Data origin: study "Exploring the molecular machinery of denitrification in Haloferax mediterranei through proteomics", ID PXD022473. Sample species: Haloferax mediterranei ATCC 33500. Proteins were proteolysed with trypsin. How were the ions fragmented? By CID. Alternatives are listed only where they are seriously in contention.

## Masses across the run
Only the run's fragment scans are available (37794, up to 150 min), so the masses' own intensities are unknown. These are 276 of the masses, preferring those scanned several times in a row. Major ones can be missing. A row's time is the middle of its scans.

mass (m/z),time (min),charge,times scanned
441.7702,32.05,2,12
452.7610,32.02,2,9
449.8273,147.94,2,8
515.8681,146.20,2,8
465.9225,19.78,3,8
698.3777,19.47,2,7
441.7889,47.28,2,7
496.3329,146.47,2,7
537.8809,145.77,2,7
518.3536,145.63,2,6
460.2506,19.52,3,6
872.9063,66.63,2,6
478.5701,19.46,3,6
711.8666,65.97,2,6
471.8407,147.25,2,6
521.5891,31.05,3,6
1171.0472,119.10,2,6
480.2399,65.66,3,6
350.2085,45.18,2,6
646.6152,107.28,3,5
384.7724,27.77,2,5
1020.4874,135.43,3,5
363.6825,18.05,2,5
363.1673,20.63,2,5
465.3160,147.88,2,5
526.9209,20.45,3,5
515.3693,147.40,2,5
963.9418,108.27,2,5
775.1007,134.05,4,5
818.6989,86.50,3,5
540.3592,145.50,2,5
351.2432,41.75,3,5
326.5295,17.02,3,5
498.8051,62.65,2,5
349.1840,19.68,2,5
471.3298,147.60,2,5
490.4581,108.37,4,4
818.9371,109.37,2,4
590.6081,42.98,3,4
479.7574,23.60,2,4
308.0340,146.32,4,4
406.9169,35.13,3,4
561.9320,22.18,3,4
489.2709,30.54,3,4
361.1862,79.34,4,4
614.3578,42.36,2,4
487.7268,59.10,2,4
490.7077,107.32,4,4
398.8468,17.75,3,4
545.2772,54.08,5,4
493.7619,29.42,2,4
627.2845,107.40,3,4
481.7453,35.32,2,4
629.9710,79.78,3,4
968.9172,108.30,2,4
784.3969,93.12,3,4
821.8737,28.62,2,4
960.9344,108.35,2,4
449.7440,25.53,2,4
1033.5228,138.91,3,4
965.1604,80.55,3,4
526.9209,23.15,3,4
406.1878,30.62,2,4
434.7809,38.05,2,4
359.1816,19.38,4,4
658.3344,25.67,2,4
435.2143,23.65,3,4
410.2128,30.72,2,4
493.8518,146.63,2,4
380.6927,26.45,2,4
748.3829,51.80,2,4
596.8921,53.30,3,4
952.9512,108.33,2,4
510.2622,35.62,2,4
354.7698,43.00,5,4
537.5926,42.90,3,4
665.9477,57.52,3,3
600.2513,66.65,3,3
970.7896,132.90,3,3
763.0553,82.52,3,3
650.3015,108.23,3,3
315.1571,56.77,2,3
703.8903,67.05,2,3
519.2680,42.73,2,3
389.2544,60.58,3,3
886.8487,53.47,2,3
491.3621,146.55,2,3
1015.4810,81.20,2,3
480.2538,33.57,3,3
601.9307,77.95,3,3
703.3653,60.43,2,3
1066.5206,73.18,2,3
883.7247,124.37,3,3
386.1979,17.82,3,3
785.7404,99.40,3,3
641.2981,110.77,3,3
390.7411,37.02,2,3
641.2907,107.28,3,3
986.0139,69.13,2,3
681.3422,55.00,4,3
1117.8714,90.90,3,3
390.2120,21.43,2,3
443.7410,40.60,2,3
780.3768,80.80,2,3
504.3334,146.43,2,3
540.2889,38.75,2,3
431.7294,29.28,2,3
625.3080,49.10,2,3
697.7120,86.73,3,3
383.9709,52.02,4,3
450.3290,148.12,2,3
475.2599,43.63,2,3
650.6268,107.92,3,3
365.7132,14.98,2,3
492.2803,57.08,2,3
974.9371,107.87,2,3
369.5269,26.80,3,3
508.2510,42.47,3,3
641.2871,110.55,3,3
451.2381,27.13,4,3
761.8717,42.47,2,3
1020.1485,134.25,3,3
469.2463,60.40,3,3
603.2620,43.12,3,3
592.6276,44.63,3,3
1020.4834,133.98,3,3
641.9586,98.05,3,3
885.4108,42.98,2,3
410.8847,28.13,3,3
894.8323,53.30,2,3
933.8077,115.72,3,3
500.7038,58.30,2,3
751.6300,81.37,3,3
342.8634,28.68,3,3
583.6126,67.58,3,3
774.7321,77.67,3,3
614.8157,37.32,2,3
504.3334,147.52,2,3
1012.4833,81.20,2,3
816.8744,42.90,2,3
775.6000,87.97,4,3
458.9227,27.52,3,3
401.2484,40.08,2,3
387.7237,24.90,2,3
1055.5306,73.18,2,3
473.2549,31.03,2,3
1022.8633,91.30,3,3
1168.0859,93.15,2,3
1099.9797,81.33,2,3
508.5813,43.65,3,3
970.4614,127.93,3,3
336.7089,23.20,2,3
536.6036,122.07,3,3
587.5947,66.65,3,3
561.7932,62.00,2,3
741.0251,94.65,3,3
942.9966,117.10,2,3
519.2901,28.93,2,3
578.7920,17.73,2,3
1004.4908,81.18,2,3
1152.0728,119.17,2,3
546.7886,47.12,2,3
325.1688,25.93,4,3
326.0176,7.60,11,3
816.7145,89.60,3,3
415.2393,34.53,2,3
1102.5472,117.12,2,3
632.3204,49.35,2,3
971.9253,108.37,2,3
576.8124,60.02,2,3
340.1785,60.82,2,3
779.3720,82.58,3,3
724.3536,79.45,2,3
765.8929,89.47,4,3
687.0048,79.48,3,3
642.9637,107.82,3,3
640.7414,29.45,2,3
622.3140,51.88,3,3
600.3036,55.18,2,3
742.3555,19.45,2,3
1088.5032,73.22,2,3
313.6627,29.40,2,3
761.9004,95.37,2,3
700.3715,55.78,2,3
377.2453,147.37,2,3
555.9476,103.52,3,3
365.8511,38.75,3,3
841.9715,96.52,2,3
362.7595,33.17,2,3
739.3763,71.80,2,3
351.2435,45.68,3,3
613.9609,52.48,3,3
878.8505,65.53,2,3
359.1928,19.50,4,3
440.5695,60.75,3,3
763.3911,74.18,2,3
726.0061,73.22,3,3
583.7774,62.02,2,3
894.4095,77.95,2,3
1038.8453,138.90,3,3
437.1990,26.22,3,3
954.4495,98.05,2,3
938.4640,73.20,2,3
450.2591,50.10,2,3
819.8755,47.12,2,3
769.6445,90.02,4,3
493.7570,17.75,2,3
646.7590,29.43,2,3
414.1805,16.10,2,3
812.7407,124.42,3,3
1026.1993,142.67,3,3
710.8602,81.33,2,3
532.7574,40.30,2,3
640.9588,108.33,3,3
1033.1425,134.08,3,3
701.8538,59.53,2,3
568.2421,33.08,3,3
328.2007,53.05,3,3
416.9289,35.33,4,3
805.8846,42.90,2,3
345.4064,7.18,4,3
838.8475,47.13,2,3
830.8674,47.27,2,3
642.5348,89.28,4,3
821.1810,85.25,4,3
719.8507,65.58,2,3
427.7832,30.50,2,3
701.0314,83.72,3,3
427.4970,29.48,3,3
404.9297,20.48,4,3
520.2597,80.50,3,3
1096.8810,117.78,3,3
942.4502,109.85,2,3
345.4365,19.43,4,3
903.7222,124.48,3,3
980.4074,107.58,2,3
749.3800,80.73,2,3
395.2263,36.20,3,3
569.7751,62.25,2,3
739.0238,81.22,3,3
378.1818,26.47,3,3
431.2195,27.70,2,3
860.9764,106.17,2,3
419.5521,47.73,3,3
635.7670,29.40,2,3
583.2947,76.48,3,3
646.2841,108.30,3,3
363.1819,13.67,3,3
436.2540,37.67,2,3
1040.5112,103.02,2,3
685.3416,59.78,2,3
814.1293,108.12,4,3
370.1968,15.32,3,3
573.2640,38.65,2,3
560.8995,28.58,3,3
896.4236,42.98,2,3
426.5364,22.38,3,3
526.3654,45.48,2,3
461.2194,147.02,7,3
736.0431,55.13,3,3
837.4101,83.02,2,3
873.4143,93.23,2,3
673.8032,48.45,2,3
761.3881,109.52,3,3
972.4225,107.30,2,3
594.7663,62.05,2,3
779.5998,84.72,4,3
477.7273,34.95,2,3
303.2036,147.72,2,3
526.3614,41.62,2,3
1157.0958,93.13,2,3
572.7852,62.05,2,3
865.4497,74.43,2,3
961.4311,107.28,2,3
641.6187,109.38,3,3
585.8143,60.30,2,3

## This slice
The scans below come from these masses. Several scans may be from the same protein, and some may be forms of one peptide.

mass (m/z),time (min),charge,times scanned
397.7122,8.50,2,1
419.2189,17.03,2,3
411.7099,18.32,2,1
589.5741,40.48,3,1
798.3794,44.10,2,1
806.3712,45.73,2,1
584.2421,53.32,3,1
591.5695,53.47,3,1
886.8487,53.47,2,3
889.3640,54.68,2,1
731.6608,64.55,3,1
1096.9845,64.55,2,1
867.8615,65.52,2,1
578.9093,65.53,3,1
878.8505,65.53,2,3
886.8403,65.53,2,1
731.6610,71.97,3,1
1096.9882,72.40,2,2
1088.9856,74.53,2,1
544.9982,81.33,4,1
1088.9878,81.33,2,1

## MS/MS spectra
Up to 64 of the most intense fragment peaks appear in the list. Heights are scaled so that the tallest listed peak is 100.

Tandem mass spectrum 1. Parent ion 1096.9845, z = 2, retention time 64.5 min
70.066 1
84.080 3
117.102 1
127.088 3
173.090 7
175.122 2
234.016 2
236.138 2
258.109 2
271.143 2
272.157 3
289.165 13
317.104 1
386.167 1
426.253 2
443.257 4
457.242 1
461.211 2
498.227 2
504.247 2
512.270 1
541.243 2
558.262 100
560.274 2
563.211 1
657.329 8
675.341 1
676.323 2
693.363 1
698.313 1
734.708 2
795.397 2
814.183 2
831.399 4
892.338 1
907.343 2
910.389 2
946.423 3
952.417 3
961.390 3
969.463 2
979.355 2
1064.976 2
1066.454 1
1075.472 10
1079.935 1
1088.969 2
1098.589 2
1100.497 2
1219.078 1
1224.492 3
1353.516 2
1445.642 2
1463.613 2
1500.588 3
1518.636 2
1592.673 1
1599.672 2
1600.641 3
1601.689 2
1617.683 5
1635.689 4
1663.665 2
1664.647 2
Likeliest peptide: TAVK(+43.01)SYFEMM(+15.99)DSSVPGDNR - fair or TAVK(+43.01)SYFEM(+15.99)MDSSVPGDNR - speculative
Source protein: PHA granule-associated protein PhaP (phaP, I3R9Z2)
Fragment assignments (first sequence): 558.262 y5 | 289.165 y2 | 657.329 y6 | 173.090 b2 | 1617.683 b14-H2O | 1635.689 b14 | 831.399 y8 | 443.257 b4 | 1224.492 y11 | 1500.588 y13 | 272.157 b3 | 952.417 y16-H2O++ | 946.423 y9 | 961.390 y16++ | 1353.516 y12 | 1064.976 precursor-CH4SO++ | 1663.665 y14 | 175.122 y1 | 1518.636 b13-H2O | 969.463 b8 | 461.211 y4 | 1100.497 b9 | 676.323 b6-NH3 | 541.243 y5-NH3 | 1599.672 y14-CH4SO | 675.341 b6-H2O | 693.363 b6 | 70.066 immonium P

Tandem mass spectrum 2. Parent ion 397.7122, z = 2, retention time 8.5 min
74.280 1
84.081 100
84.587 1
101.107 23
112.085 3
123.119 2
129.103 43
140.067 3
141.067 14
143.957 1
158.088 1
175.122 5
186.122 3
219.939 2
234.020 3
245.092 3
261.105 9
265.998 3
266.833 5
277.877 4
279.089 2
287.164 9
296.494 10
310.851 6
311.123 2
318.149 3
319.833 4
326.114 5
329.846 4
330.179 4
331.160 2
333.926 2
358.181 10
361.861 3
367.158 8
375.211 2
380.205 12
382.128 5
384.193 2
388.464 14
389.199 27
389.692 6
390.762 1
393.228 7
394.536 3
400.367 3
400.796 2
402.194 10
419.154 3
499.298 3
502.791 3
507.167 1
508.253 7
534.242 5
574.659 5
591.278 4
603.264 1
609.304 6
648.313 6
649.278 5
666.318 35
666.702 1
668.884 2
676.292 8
Likeliest peptide: KGTDFAR - firm
Source protein: PHA granule-associated protein PhaP (phaP, I3R9Z2)
Fragment assignments: 84.081 immonium K-NH3 | 666.318 y6 | 389.199 precursor-NH3++ | 101.107 a1 | 402.194 b4 | 508.253 y4 | 393.228 y3 | 609.304 y5 | 648.313 y6-H2O | 175.122 y1 | 591.278 y5-H2O | 186.122 b2 | 384.193 b4-H2O

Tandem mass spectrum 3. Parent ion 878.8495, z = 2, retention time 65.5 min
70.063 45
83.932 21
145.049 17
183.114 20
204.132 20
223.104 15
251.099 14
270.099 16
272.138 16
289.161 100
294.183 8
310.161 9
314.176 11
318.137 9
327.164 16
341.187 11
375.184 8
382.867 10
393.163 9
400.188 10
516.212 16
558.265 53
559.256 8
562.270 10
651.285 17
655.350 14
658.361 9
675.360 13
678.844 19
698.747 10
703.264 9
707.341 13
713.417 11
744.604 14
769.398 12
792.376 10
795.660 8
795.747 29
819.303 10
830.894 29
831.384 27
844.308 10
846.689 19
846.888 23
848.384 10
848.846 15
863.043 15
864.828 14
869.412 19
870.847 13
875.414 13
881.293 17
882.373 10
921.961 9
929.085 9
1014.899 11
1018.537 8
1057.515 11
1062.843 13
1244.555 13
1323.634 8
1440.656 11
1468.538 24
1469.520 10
Likeliest peptide: no peptide assigned

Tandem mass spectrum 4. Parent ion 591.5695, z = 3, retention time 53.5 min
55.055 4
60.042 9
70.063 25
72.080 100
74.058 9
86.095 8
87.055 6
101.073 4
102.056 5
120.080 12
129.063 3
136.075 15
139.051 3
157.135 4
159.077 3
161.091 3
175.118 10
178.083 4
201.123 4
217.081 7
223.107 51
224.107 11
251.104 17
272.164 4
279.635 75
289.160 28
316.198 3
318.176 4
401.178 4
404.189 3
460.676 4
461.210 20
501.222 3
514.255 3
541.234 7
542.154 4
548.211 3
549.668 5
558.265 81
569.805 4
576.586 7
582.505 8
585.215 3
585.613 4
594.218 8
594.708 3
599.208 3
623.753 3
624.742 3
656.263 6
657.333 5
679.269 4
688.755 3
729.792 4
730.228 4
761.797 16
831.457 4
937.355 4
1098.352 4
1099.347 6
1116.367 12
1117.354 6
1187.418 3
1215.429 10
Likeliest peptide: SYFEMM(+15.99)DSSVPGDNR with a sodium ion in place of a proton (+21.982 Da) (unlocalised) - tentative or SYFEM(+15.99)MDSSVPGDNR with a sodium ion in place of a proton (+21.982 Da); the site is not settled - tentative
Source protein: PHA granule-associated protein PhaP (phaP, I3R9Z2)
Fragment assignments (first sequence): 72.080 immonium V | 558.265 y5 | 279.635 y5++ | 223.107 a2 | 289.160 y2 | 70.063 immonium P | 461.210 y4 | 251.104 b2 | 761.797 y13++ | 136.075 immonium Y | 1116.367 b9 | 120.080 immonium F | 175.118 y1 | 1215.429 b10 | 541.234 y5-NH3 | 87.055 immonium N | 102.056 immonium E | 657.333 y6 | 1098.352 b9-H2O | 679.269 y12-H2O++ | 623.753 y11++ | 404.189 y3

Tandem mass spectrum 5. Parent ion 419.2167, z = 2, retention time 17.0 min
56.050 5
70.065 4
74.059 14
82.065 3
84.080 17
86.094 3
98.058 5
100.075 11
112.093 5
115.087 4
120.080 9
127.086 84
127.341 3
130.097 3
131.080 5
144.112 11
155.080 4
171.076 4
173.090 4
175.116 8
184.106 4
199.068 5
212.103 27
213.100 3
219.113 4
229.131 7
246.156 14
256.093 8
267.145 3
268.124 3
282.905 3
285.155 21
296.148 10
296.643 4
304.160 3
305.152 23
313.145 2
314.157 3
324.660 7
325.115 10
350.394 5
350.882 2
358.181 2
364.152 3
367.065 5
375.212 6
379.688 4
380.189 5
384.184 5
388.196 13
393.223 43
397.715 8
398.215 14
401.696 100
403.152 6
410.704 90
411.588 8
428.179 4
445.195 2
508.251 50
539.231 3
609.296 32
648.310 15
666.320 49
Compared with scan 2, the neutral mass is about 43.01 Da heavier. The peaks in common include that scan's y1, y3, y4, y5 and y6. Shifted by that mass: scan 2's b2 to 229.131.
Likeliest peptide: K(+43.01)GTDFAR - fair or (+43.01)-KGTDFAR - speculative
Source protein: PHA granule-associated protein PhaP (phaP, I3R9Z2)
Fragment assignments (first sequence): 410.704 precursor-NH3++ | 508.251 y4 | 666.320 y6 | 393.223 y3 | 609.296 y5 | 212.103 b2-NH3 | 305.152 y5++ | 648.310 y6-H2O | 246.156 y2 | 74.059 immonium T | 144.112 a1 | 296.148 y5-H2O++ | 120.080 immonium F | 175.116 y1 | 229.131 b2 | 324.660 y6-H2O++ | 375.212 y3-H2O | 219.113 internal FA | 428.179 b4-NH3 | 296.643 b5++ | 364.152 internal TDF | 313.145 b3-NH3

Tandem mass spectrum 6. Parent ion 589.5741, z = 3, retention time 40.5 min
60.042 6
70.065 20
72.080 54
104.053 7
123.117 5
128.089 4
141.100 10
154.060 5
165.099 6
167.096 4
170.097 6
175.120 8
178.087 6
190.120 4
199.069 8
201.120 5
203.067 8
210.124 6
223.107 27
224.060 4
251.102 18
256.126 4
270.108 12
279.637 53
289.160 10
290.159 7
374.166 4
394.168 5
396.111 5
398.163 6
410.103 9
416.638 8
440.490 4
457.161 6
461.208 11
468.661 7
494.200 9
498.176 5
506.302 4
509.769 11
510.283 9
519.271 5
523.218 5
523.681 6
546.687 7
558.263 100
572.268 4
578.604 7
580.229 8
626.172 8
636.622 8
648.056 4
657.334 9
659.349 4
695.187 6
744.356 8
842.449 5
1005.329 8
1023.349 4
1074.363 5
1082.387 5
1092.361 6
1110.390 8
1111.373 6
Likeliest peptide: SYFEM(+15.99)M(+15.99)DSSVPGDNR - firm
Source protein: PHA granule-associated protein PhaP (phaP, I3R9Z2)
Fragment assignments: 558.263 y5 | 72.080 immonium V | 279.637 y5++ | 223.107 a2 | 70.065 immonium P | 251.102 b2 | 270.108 internal PGD | 461.208 y4 | 289.160 y2 | 410.103 internal M(+15.99)M(+15.99)D | 657.334 y6 | 1005.329 b8-H2O | 175.120 y1 | 1110.390 b9 | 203.067 internal DS | 744.356 y7 | 104.053 immonium M | 1092.361 b9-H2O | 1082.387 a9 | 1023.349 b8

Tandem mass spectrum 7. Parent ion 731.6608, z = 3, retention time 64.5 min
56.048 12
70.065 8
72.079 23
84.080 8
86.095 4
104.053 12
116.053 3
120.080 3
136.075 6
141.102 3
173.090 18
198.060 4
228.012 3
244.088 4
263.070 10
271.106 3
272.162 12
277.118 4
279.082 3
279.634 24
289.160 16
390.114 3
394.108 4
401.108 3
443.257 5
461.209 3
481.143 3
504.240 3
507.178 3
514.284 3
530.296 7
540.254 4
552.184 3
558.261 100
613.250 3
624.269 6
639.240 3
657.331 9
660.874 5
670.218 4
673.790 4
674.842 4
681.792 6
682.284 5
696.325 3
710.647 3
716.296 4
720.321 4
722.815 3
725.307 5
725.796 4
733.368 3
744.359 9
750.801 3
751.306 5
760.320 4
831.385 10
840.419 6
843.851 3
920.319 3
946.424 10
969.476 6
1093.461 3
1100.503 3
Against scan 6, the neutral mass is about 426.26 Da heavier. Shared peaks include scan 6's y2, y4, y5, y5++, y6 and y7.
Likeliest peptide: TAVK(+43.01)SYFEMM(+15.99)DSSVPGDNR - good
Source protein: PHA granule-associated protein PhaP (phaP, I3R9Z2)
Fragment assignments: 558.261 y5 | 279.634 y5++ | 72.079 immonium V | 173.090 b2 | 289.160 y2 | 104.053 immonium M | 272.162 b3 | 831.385 y8 | 946.424 y9 | 263.070 internal M(+15.99)D | 744.359 y7 | 657.331 y6 | 70.065 immonium P | 530.296 b5 | 840.419 b7 | 969.476 b8 | 136.075 immonium Y | 624.269 b10++ | 681.792 b11++ | 443.257 b4 | 725.307 b12++ | 751.306 y13++ 13C | 277.118 internal FE | 394.108 internal MM(+15.99)D | 716.296 b12-H2O++ | 540.254 y5-H2O | 760.320 b13-NH3++ | 750.801 y13++ | 1100.503 b9 | 279.082 internal MM(+15.99) | 461.209 y4 | 481.143 internal MM(+15.99)DS | 120.080 immonium F | 1093.461 y10

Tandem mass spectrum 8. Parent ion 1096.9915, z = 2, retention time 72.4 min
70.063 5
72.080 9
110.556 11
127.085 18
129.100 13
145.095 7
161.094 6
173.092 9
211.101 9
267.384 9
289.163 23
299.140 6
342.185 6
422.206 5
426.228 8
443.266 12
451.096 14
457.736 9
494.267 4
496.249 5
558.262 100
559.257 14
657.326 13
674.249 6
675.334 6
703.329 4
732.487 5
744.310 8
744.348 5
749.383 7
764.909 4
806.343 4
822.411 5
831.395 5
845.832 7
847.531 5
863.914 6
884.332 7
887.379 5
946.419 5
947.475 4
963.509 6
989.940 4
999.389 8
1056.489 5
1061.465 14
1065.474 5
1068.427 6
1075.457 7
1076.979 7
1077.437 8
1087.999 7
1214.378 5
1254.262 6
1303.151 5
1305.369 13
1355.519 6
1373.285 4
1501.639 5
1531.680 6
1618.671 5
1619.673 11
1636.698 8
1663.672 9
Likeliest peptide: TAVK(+43.01)SYFEM(+15.99)MDSSVPGDNR - speculative or TAVK(+43.01)SYFEMM(+15.99)DSSVPGDNR - speculative
Source protein: PHA granule-associated protein PhaP (phaP, I3R9Z2), if the peptide is right
Fragment assignments (first sequence): 558.262 y5 | 289.163 y2 | 657.326 y6 | 443.266 b4 | 72.080 immonium V | 173.092 b2 | 1663.672 y14 | 145.095 a2 | 831.395 y8 | 946.419 y9 | 822.411 b7-H2O | 422.206 internal K(+43.01)SY | 1618.671 b14-NH3 | 70.063 immonium P

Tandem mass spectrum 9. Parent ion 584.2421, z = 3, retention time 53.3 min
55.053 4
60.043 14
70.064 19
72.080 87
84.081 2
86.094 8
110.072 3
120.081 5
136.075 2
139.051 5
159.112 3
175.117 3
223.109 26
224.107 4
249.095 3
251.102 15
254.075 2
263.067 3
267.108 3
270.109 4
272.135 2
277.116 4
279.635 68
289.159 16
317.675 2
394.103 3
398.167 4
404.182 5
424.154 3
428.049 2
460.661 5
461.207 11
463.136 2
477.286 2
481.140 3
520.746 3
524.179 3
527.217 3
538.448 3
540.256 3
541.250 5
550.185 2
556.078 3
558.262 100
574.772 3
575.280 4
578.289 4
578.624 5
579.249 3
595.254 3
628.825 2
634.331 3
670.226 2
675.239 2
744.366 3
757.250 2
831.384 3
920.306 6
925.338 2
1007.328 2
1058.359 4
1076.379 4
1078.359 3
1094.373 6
Against scan 6, the neutral mass is about 16.00 Da lighter. The peaks in common include scan 6's b2, y1, y2, y4, y5, y5++ and y7. Moved by the same mass: that scan's b9 to 1094.373.
Likeliest peptide: SYFEMM(+15.99)DSSVPGDNR - tentative or SYFEM(+15.99)MDSSVPGDNR - tentative
Source protein: PHA granule-associated protein PhaP (phaP, I3R9Z2)
Fragment assignments (first sequence): 558.262 y5 | 72.080 immonium V | 279.635 y5++ | 223.109 a2 | 70.064 immonium P | 289.159 y2 | 251.102 b2 | 60.043 a1 | 461.207 y4 | 920.306 b7 | 1094.373 b9 | 120.081 immonium F | 404.182 y3 | 1076.379 b9-H2O | 398.167 b3 | 277.116 internal FE | 270.109 internal PGD | 175.117 y1 | 527.217 b4 | 481.140 internal MM(+15.99)DS | 263.067 internal M(+15.99)D | 744.366 y7 | 831.384 y8 | 540.256 y5-H2O | 136.075 immonium Y | 272.135 y2-NH3 | 1007.328 b8

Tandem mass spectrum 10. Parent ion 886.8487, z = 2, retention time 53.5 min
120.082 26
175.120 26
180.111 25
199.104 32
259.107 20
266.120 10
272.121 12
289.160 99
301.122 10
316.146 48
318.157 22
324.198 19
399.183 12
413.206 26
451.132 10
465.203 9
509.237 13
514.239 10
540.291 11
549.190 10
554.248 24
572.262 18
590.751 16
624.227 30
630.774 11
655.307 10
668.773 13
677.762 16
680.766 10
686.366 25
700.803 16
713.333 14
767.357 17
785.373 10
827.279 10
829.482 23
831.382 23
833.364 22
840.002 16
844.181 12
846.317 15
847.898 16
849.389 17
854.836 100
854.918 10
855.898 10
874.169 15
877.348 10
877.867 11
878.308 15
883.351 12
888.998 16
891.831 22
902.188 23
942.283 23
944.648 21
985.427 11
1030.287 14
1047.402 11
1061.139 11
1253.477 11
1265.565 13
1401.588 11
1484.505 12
Likeliest peptide: SYFEMM(+15.99)DSSVPGDNR plus a sodium ion in place of a proton (+21.982 Da), site not determined - speculative or SYFEM(+15.99)MDSSVPGDNR plus a sodium ion in place of a proton (+21.982 Da), site not determined - speculative
Source protein: PHA granule-associated protein PhaP (phaP, I3R9Z2), if the peptide is right
Fragment assignments (first sequence): 854.836 precursor-CH4SO++ | 289.160 y2 | 175.120 y1 | 120.082 immonium F | 831.382 y8 | 942.283 b7 | 878.308 precursor-NH3++ | 1484.505 b13 | 827.279 b6 | 549.190 b4 | 465.203 y9-NH3++

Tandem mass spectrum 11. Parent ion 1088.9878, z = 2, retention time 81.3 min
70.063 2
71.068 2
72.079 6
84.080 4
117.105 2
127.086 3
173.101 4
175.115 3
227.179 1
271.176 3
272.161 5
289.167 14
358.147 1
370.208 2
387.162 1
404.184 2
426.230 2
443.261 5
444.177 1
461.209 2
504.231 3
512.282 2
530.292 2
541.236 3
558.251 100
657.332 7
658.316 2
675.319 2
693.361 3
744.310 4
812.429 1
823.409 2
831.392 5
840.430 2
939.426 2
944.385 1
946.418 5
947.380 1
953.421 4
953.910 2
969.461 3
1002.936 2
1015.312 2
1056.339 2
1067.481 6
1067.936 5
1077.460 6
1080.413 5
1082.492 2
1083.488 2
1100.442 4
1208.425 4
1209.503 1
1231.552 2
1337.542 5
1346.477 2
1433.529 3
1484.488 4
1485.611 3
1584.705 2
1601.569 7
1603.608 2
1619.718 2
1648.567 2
Relative to scan 7, the neutral mass is about 16.00 Da lighter. Shared peaks include scan 7's b5, b7, b8, y2, y4, y6, y8 and y9. Shifted by that mass: scan 7's y10 to 1077.460.
Likeliest peptide: TAVK(+43.01)SYFEMMDSSVPGDNR - good
Source protein: PHA granule-associated protein PhaP (phaP, I3R9Z2)
Fragment assignments: 289.167 y2 | 657.332 y6 | 1077.460 y10 | 72.079 immonium V | 1337.542 y12 | 831.392 y8 | 946.418 y9 | 443.261 b4 | 272.161 b3 | 953.421 y16++ | 969.461 b8 | 693.361 b6 | 541.236 y5-NH3 | 70.063 immonium P | 512.282 b5-H2O | 426.230 b4-NH3 | 404.184 y3 | 823.409 b7-NH3 | 840.430 b7 | 1083.488 b9-NH3 | 1082.492 b9-H2O | 1619.718 b14 | 461.209 y4 | 530.292 b5 | 1002.936 y17++ | 1231.552 b10 | 812.429 a7 | 387.162 y3-NH3 | 444.177 y4-NH3 | 944.385 y16-H2O++

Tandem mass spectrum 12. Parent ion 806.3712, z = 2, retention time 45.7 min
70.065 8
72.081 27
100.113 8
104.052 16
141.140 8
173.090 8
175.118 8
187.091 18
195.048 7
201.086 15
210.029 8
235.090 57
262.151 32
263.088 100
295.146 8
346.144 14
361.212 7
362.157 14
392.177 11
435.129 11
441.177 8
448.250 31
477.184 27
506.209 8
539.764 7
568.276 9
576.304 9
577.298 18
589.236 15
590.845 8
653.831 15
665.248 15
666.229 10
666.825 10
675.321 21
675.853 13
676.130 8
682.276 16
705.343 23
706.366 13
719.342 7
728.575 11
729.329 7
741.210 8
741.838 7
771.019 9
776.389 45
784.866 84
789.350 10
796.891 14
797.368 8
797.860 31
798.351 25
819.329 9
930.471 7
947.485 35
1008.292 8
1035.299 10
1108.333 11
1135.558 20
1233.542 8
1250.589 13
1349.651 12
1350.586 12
Likeliest peptide: MMVDGM(+15.99)KAQQS(+27.99)VSR - speculative or MMVDGM(+15.99)K(+27.99)AQQSVSR - speculative
Source protein: PHA granule-associated protein PhaP (phaP, I3R9Z2), if the peptide is right
Fragment assignments (first sequence): 263.088 b2 | 235.090 a2 | 262.151 y2 | 797.860 precursor-NH3++ | 477.184 b4 | 72.081 immonium V | 675.321 y12++ | 1135.558 y10 | 104.052 immonium M | 362.157 b3 | 346.144 internal MVD | 1250.589 y11 | 1349.651 y12 | 1350.586 b12 | 666.825 y12-NH3++ | 568.276 y10++ | 797.368 precursor-H2O++ | 1233.542 y11-NH3 | 175.118 y1 | 361.212 y3 | 539.764 y9++

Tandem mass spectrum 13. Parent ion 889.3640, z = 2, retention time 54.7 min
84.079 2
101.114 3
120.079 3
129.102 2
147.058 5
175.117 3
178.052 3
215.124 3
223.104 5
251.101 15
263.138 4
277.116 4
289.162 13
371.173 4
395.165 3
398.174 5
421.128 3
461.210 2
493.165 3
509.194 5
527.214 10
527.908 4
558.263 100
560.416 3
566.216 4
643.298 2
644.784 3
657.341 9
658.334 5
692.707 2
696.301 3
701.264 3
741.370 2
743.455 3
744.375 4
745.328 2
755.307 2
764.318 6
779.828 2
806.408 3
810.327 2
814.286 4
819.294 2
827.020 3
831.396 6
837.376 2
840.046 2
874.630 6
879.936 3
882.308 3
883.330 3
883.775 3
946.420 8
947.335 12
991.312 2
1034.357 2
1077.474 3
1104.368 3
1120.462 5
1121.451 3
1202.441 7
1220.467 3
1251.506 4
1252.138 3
Likeliest peptide: unknown

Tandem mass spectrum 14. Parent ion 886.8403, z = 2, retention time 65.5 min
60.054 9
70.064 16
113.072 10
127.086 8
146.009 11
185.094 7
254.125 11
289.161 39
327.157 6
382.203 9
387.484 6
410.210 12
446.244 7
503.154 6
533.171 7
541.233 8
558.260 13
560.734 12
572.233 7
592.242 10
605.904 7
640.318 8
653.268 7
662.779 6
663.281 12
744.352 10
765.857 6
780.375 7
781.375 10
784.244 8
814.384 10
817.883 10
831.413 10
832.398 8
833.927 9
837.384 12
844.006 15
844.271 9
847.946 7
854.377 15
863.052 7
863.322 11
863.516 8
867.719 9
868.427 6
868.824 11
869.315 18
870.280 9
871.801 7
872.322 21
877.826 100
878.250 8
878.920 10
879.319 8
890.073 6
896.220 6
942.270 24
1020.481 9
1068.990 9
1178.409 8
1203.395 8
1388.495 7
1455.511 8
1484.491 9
Likeliest peptide: SYFEMMDSSVPGDNR with a potassium ion in place of a proton (+37.956 Da); the site is not settled - speculative
Source protein: PHA granule-associated protein PhaP (phaP, I3R9Z2), if the peptide is right
Fragment assignments: 877.826 precursor-H2O++ | 289.161 y2 | 942.270 b7 | 70.064 immonium P | 558.260 y5 | 744.352 y7 | 1484.491 b13 | 541.233 y5-NH3

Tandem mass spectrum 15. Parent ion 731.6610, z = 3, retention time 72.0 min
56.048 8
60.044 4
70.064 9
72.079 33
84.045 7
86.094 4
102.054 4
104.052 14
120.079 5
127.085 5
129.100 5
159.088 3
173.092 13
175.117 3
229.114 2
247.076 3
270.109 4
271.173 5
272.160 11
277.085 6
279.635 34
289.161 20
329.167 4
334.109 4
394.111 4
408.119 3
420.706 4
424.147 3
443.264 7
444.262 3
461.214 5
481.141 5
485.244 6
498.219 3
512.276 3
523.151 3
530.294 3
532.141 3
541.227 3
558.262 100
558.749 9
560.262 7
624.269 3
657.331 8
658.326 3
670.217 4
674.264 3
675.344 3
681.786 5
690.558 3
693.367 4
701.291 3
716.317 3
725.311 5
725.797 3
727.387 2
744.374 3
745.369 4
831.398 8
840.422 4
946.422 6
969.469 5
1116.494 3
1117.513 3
Same precursor as scan 7, but 7 min later. A modification may sit on another residue here, which would move the fragments between the two sites. The peaks in common include scan 7's y2, y4, y5, y5++, y6, y7, y8 and y9.
Likeliest peptide: TAVK(+43.01)SYFEM(+15.99)MDSSVPGDNR - fair or TAVK(+43.01)SYFEMM(+15.99)DSSVPGDNR - speculative
Source protein: PHA granule-associated protein PhaP (phaP, I3R9Z2)
Fragment assignments (first sequence): 558.262 y5 | 279.635 y5++ | 72.079 immonium V | 289.161 y2 | 104.052 immonium M | 173.092 b2 | 272.160 b3 | 558.749 b9++ | 70.064 immonium P | 831.398 y8 | 657.331 y6 | 443.264 b4 | 84.045 immonium E-H2O | 485.244 b8++ | 277.085 internal EM(+15.99) | 946.422 y9 | 120.079 immonium F | 681.786 b11++ | 969.469 b8 | 481.141 internal M(+15.99)MDS | 725.311 b12++ | 461.214 y4 | 60.044 immonium S | 693.367 b6 | 329.167 y6++ | 840.422 b7 | 394.111 internal M(+15.99)MD | 270.109 internal PGD | 334.109 internal MDS | 102.054 immonium E | 541.227 y5-NH3 | 1116.494 b9 | 523.151 internal EM(+15.99)MD | 530.294 b5 | 175.117 y1 | 675.344 b6-H2O | 624.269 b10++ | 744.374 y7 | 247.076 internal MD | 512.276 b5-H2O

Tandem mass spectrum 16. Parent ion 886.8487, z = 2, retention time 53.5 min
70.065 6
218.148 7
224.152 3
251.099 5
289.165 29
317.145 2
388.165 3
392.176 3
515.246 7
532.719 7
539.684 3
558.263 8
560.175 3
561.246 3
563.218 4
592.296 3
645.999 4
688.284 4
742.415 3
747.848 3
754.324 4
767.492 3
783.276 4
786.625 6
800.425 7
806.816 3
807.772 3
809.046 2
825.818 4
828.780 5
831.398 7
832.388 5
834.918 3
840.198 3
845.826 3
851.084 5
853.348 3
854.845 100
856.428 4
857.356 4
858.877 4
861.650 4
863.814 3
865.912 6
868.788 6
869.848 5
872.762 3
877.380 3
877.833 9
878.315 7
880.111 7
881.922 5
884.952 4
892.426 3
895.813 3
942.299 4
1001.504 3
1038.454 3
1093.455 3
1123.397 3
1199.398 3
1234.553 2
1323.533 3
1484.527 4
Likeliest peptide: SYFEMM(+15.99)DSSVPGDNR with a sodium ion in place of a proton (+21.982 Da) (unlocalised) - speculative
Source protein: PHA granule-associated protein PhaP (phaP, I3R9Z2), if the peptide is right
Fragment assignments: 854.845 precursor-CH4SO++ | 289.165 y2 | 877.833 precursor-H2O++ | 558.263 y5 | 831.398 y8 | 70.065 immonium P | 251.099 b2 | 1484.527 b13 | 942.299 b7 | 1093.455 y10

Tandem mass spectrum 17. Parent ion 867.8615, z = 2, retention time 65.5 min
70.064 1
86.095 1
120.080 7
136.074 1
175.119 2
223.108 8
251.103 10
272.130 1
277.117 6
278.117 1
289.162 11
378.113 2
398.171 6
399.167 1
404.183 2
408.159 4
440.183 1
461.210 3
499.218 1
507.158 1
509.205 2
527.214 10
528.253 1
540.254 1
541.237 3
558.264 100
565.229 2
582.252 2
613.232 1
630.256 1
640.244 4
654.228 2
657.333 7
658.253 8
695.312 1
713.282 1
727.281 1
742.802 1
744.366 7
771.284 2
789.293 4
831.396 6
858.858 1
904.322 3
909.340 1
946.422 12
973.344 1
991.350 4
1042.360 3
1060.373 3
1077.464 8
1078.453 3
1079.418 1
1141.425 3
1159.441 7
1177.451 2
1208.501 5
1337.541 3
Relative to scan 6, this peptide measures about 31.99 Da lighter. Shared peaks include that scan's b2, y1, y2, y4, y5, y6 and y7. Shifted by that mass: scan 6's b8 to 991.350.
Likeliest peptide: SYFEMMDSSVPGDNR - firm
Source protein: PHA granule-associated protein PhaP (phaP, I3R9Z2)
Fragment assignments: 558.264 y5 | 946.422 y9 | 289.162 y2 | 251.103 b2 | 527.214 b4 | 1077.464 y10 | 223.108 a2 | 658.253 b5 | 657.333 y6 | 120.080 immonium F | 744.366 y7 | 1159.441 b10-H2O | 831.396 y8 | 277.117 internal FE | 398.171 b3 | 1208.501 y11 | 408.159 internal FEM | 789.293 b6 | 991.350 b8 | 640.244 b5-H2O | 461.210 y4 | 1337.541 y12 | 1060.373 b9-H2O | 541.237 y5-NH3 | 904.322 b7 | 509.205 b4-H2O | 1177.451 b10 | 175.119 y1 | 404.183 y3 | 771.284 b6-H2O | 378.113 internal MMD | 540.254 y5-H2O | 499.218 a4 | 136.074 immonium Y | 440.183 internal YFE | 858.858 precursor-H2O++ | 973.344 b8-H2O | 742.802 y13++ | 507.158 internal EMMD | 70.064 immonium P | 630.256 a5

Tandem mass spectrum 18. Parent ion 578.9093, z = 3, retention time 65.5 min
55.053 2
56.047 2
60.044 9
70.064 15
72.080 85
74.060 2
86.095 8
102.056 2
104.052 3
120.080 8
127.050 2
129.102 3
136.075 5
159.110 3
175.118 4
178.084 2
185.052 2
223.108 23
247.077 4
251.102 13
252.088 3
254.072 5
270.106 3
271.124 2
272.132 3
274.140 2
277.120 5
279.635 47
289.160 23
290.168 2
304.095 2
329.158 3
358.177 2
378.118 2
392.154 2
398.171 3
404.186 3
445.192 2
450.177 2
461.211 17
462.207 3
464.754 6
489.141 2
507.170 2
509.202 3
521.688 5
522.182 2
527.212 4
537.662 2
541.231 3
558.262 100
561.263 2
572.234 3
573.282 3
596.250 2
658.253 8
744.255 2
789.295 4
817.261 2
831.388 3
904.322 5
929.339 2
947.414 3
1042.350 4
The same neutral mass as scan 17, at another charge and at about the same time. The peaks in common include that scan's b6, b7, y1, y2, y3, y4, y5 and y8.
Likeliest peptide: SYFEMMDSSVPGDNR - firm
Source protein: PHA granule-associated protein PhaP (phaP, I3R9Z2)
Fragment assignments: 558.262 y5 | 72.080 immonium V | 279.635 y5++ | 289.160 y2 | 223.108 a2 | 461.211 y4 | 70.064 immonium P | 251.102 b2 | 60.044 a1 | 658.253 b5 | 120.080 immonium F | 277.120 internal FE | 136.075 immonium Y | 904.322 b7 | 175.118 y1 | 527.212 b4 | 247.077 internal MD | 789.295 b6 | 398.171 b3 | 272.132 y2-NH3 | 104.052 immonium M | 831.388 y8 | 270.106 internal PGD | 541.231 y5-NH3 | 404.186 y3 | 509.202 b4-H2O | 274.140 internal SSV | 102.056 immonium E | 271.124 y5-NH3++ | 378.118 internal MMD

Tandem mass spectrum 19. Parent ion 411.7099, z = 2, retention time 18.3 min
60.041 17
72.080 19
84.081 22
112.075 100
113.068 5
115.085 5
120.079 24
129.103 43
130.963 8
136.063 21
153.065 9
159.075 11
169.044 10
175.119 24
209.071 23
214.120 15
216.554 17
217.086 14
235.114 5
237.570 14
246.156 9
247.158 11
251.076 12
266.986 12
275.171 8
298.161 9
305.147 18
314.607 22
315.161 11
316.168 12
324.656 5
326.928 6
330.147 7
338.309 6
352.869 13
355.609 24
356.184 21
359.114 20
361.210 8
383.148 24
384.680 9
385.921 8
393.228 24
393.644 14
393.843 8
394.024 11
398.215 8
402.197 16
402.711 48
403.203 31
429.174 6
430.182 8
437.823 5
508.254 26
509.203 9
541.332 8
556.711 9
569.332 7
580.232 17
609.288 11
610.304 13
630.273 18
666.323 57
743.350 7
Compared with scan 2, the neutral mass is about 28.00 Da heavier. Recurring here: scan 2's y1, y3, y4 and y6. Shifted by that mass: that scan's b2 to 214.120.
Likeliest peptide: K(+27.99)GTDFAR - fair or (+27.99)-KGTDFAR - speculative
Source protein: PHA granule-associated protein PhaP (phaP, I3R9Z2)
Fragment assignments (first sequence): 666.323 y6 | 402.711 precursor-H2O++ | 129.103 a1 | 403.203 precursor-NH3++ | 508.254 y4 | 175.119 y1 | 120.079 immonium F | 393.228 y3 | 214.120 b2 | 315.161 b3 | 609.288 y5 | 246.156 y2 | 324.656 b6++

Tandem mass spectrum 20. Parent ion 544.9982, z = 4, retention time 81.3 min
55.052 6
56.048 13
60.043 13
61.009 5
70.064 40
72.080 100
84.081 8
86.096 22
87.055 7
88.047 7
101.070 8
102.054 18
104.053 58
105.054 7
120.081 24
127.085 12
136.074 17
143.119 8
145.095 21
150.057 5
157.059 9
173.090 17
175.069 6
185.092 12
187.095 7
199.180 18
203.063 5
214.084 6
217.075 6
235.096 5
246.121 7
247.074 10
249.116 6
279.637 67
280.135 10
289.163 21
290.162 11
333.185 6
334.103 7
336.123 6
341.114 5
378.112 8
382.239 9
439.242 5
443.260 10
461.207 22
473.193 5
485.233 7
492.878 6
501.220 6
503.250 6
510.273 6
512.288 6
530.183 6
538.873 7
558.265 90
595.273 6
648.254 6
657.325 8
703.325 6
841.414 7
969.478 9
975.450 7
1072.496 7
Likeliest peptide: TAVK(+43.01)SYFEMMDSSVPGDNR - tentative
Source protein: PHA granule-associated protein PhaP (phaP, I3R9Z2), if the peptide is right
Fragment assignments: 72.080 immonium V | 558.265 y5 | 279.637 y5++ | 104.053 immonium M | 70.064 immonium P | 120.081 immonium F | 461.207 y4 | 145.095 a2 | 289.163 y2 | 102.054 immonium E | 173.090 b2 | 136.074 immonium Y | 60.043 immonium S | 247.074 internal MD | 443.260 b4 | 157.059 internal SS-H2O | 969.478 b8 | 378.112 internal MMD | 657.325 y6 | 485.233 b8++ | 334.103 internal MDS | 87.055 immonium N | 175.069 internal SS | 512.288 b5-H2O

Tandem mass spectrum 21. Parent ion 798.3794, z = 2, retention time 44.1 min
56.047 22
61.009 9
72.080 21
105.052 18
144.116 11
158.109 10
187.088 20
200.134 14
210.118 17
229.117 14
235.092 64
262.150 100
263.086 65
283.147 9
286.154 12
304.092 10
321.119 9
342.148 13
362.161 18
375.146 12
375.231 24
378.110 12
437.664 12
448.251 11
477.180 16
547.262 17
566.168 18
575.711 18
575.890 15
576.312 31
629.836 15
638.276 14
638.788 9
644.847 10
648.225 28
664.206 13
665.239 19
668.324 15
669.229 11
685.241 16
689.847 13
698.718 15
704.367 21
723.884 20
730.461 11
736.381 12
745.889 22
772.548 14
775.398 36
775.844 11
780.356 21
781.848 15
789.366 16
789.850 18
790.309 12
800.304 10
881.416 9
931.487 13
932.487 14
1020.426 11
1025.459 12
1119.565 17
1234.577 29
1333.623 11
Likeliest peptide: MMVDGMK(+27.99)AQQSVSR - good
Source protein: PHA granule-associated protein PhaP (phaP, I3R9Z2)
Fragment assignments: 262.150 y2 | 263.086 b2 | 235.092 a2 | 775.398 y7 | 576.312 y5 | 1234.577 y11 | 72.080 immonium V | 704.367 y6 | 665.239 b6 | 362.161 b3 | 789.850 precursor-NH3++ | 1119.565 y10 | 789.366 precursor-H2O++ | 477.180 b4 | 932.487 y8 13C | 931.487 y8 | 448.251 y4 | 1020.426 b9

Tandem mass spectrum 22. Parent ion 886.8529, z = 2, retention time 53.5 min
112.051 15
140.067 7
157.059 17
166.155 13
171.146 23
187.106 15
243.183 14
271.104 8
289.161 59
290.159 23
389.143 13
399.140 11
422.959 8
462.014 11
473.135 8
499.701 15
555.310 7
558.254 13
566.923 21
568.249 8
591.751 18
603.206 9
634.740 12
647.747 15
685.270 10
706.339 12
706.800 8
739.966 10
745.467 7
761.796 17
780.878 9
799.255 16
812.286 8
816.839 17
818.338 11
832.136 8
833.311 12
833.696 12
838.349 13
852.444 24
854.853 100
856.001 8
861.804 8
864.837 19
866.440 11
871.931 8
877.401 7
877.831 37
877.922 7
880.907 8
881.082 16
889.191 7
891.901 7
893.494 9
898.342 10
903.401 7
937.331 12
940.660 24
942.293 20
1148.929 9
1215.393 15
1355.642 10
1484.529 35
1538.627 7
Likeliest peptide: unidentified

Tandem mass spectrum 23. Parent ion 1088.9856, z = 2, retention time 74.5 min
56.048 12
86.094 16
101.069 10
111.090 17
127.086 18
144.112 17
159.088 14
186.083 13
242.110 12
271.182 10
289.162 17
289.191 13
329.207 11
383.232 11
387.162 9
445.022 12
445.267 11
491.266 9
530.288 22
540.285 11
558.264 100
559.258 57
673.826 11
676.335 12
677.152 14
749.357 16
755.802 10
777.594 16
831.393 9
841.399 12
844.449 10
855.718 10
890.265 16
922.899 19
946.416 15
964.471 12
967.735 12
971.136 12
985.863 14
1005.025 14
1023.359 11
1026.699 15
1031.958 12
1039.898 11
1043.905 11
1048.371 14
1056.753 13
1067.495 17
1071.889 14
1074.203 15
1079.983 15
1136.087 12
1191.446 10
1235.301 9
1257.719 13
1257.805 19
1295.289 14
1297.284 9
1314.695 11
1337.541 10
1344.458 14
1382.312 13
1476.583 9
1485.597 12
Likeliest peptide: TAVK(+43.01)SYFEMMDSSVPGDNR - speculative
Source protein: PHA granule-associated protein PhaP (phaP, I3R9Z2), if the peptide is right
Fragment assignments: 558.264 y5 | 530.288 b5 | 289.162 y2 | 1079.983 precursor-H2O++ | 946.416 y9 | 676.335 b6-NH3 | 1337.541 y12 | 831.393 y8 | 387.162 y3-NH3

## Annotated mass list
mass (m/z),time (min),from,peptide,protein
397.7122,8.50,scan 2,KGTDFAR,phaP
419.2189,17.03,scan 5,K(+43.01)GTDFAR (site uncertain),phaP
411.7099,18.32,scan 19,K(+27.99)GTDFAR (site uncertain),phaP
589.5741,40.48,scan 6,SYFEM(+15.99)M(+15.99)DSSVPGDNR,phaP
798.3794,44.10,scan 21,MMVDGMK(+27.99)AQQSVSR,phaP
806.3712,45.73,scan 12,MMVDGM(+15.99)KAQQS(+27.99)VSR (only a guess),"phaP, if the peptide is right"
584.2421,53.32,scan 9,SYFEMM(+15.99)DSSVPGDNR (site uncertain),phaP
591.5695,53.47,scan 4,SYFEMM(+15.99)DSSVPGDNR with a sodium ion in place of a proton (+21.982 Da); the site is not settled (site uncertain),phaP
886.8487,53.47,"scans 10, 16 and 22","SYFEMM(+15.99)DSSVPGDNR and a sodium ion in place of a proton (+21.982 Da), position not fixed by the fragments (only a guess)","phaP, if the peptide is right"
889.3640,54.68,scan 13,not assigned,-
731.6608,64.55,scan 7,TAVK(+43.01)SYFEMM(+15.99)DSSVPGDNR,phaP
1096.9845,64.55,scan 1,TAVK(+43.01)SYFEMM(+15.99)DSSVPGDNR (site uncertain),phaP
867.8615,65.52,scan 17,SYFEMMDSSVPGDNR,phaP
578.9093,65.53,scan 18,SYFEMMDSSVPGDNR,phaP
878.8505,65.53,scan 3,not assigned,-
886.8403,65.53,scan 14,SYFEMMDSSVPGDNR with a potassium ion in place of a proton (+37.956 Da) (unlocalised) (only a guess),"phaP, if the peptide is right"
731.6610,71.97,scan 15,TAVK(+43.01)SYFEM(+15.99)MDSSVPGDNR (site uncertain),phaP
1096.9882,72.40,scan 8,TAVK(+43.01)SYFEM(+15.99)MDSSVPGDNR (only a guess),"phaP, if the peptide is right"
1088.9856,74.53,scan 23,TAVK(+43.01)SYFEMMDSSVPGDNR (only a guess),"phaP, if the peptide is right"
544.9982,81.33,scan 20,TAVK(+43.01)SYFEMMDSSVPGDNR (only a guess),"phaP, if the peptide is right"
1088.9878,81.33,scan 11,TAVK(+43.01)SYFEMMDSSVPGDNR,phaP

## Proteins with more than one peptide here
- Scans 1, 2, 4, 5, 6, 7, 9, 11, 15, 17, 18, 19 and 21: 4 peptides of PHA granule-associated protein PhaP (phaP, I3R9Z2). These scans cover residues 39-78 of its 154 residues. Scans 8, 10, 12, 14, 16, 20 and 23 may belong here too.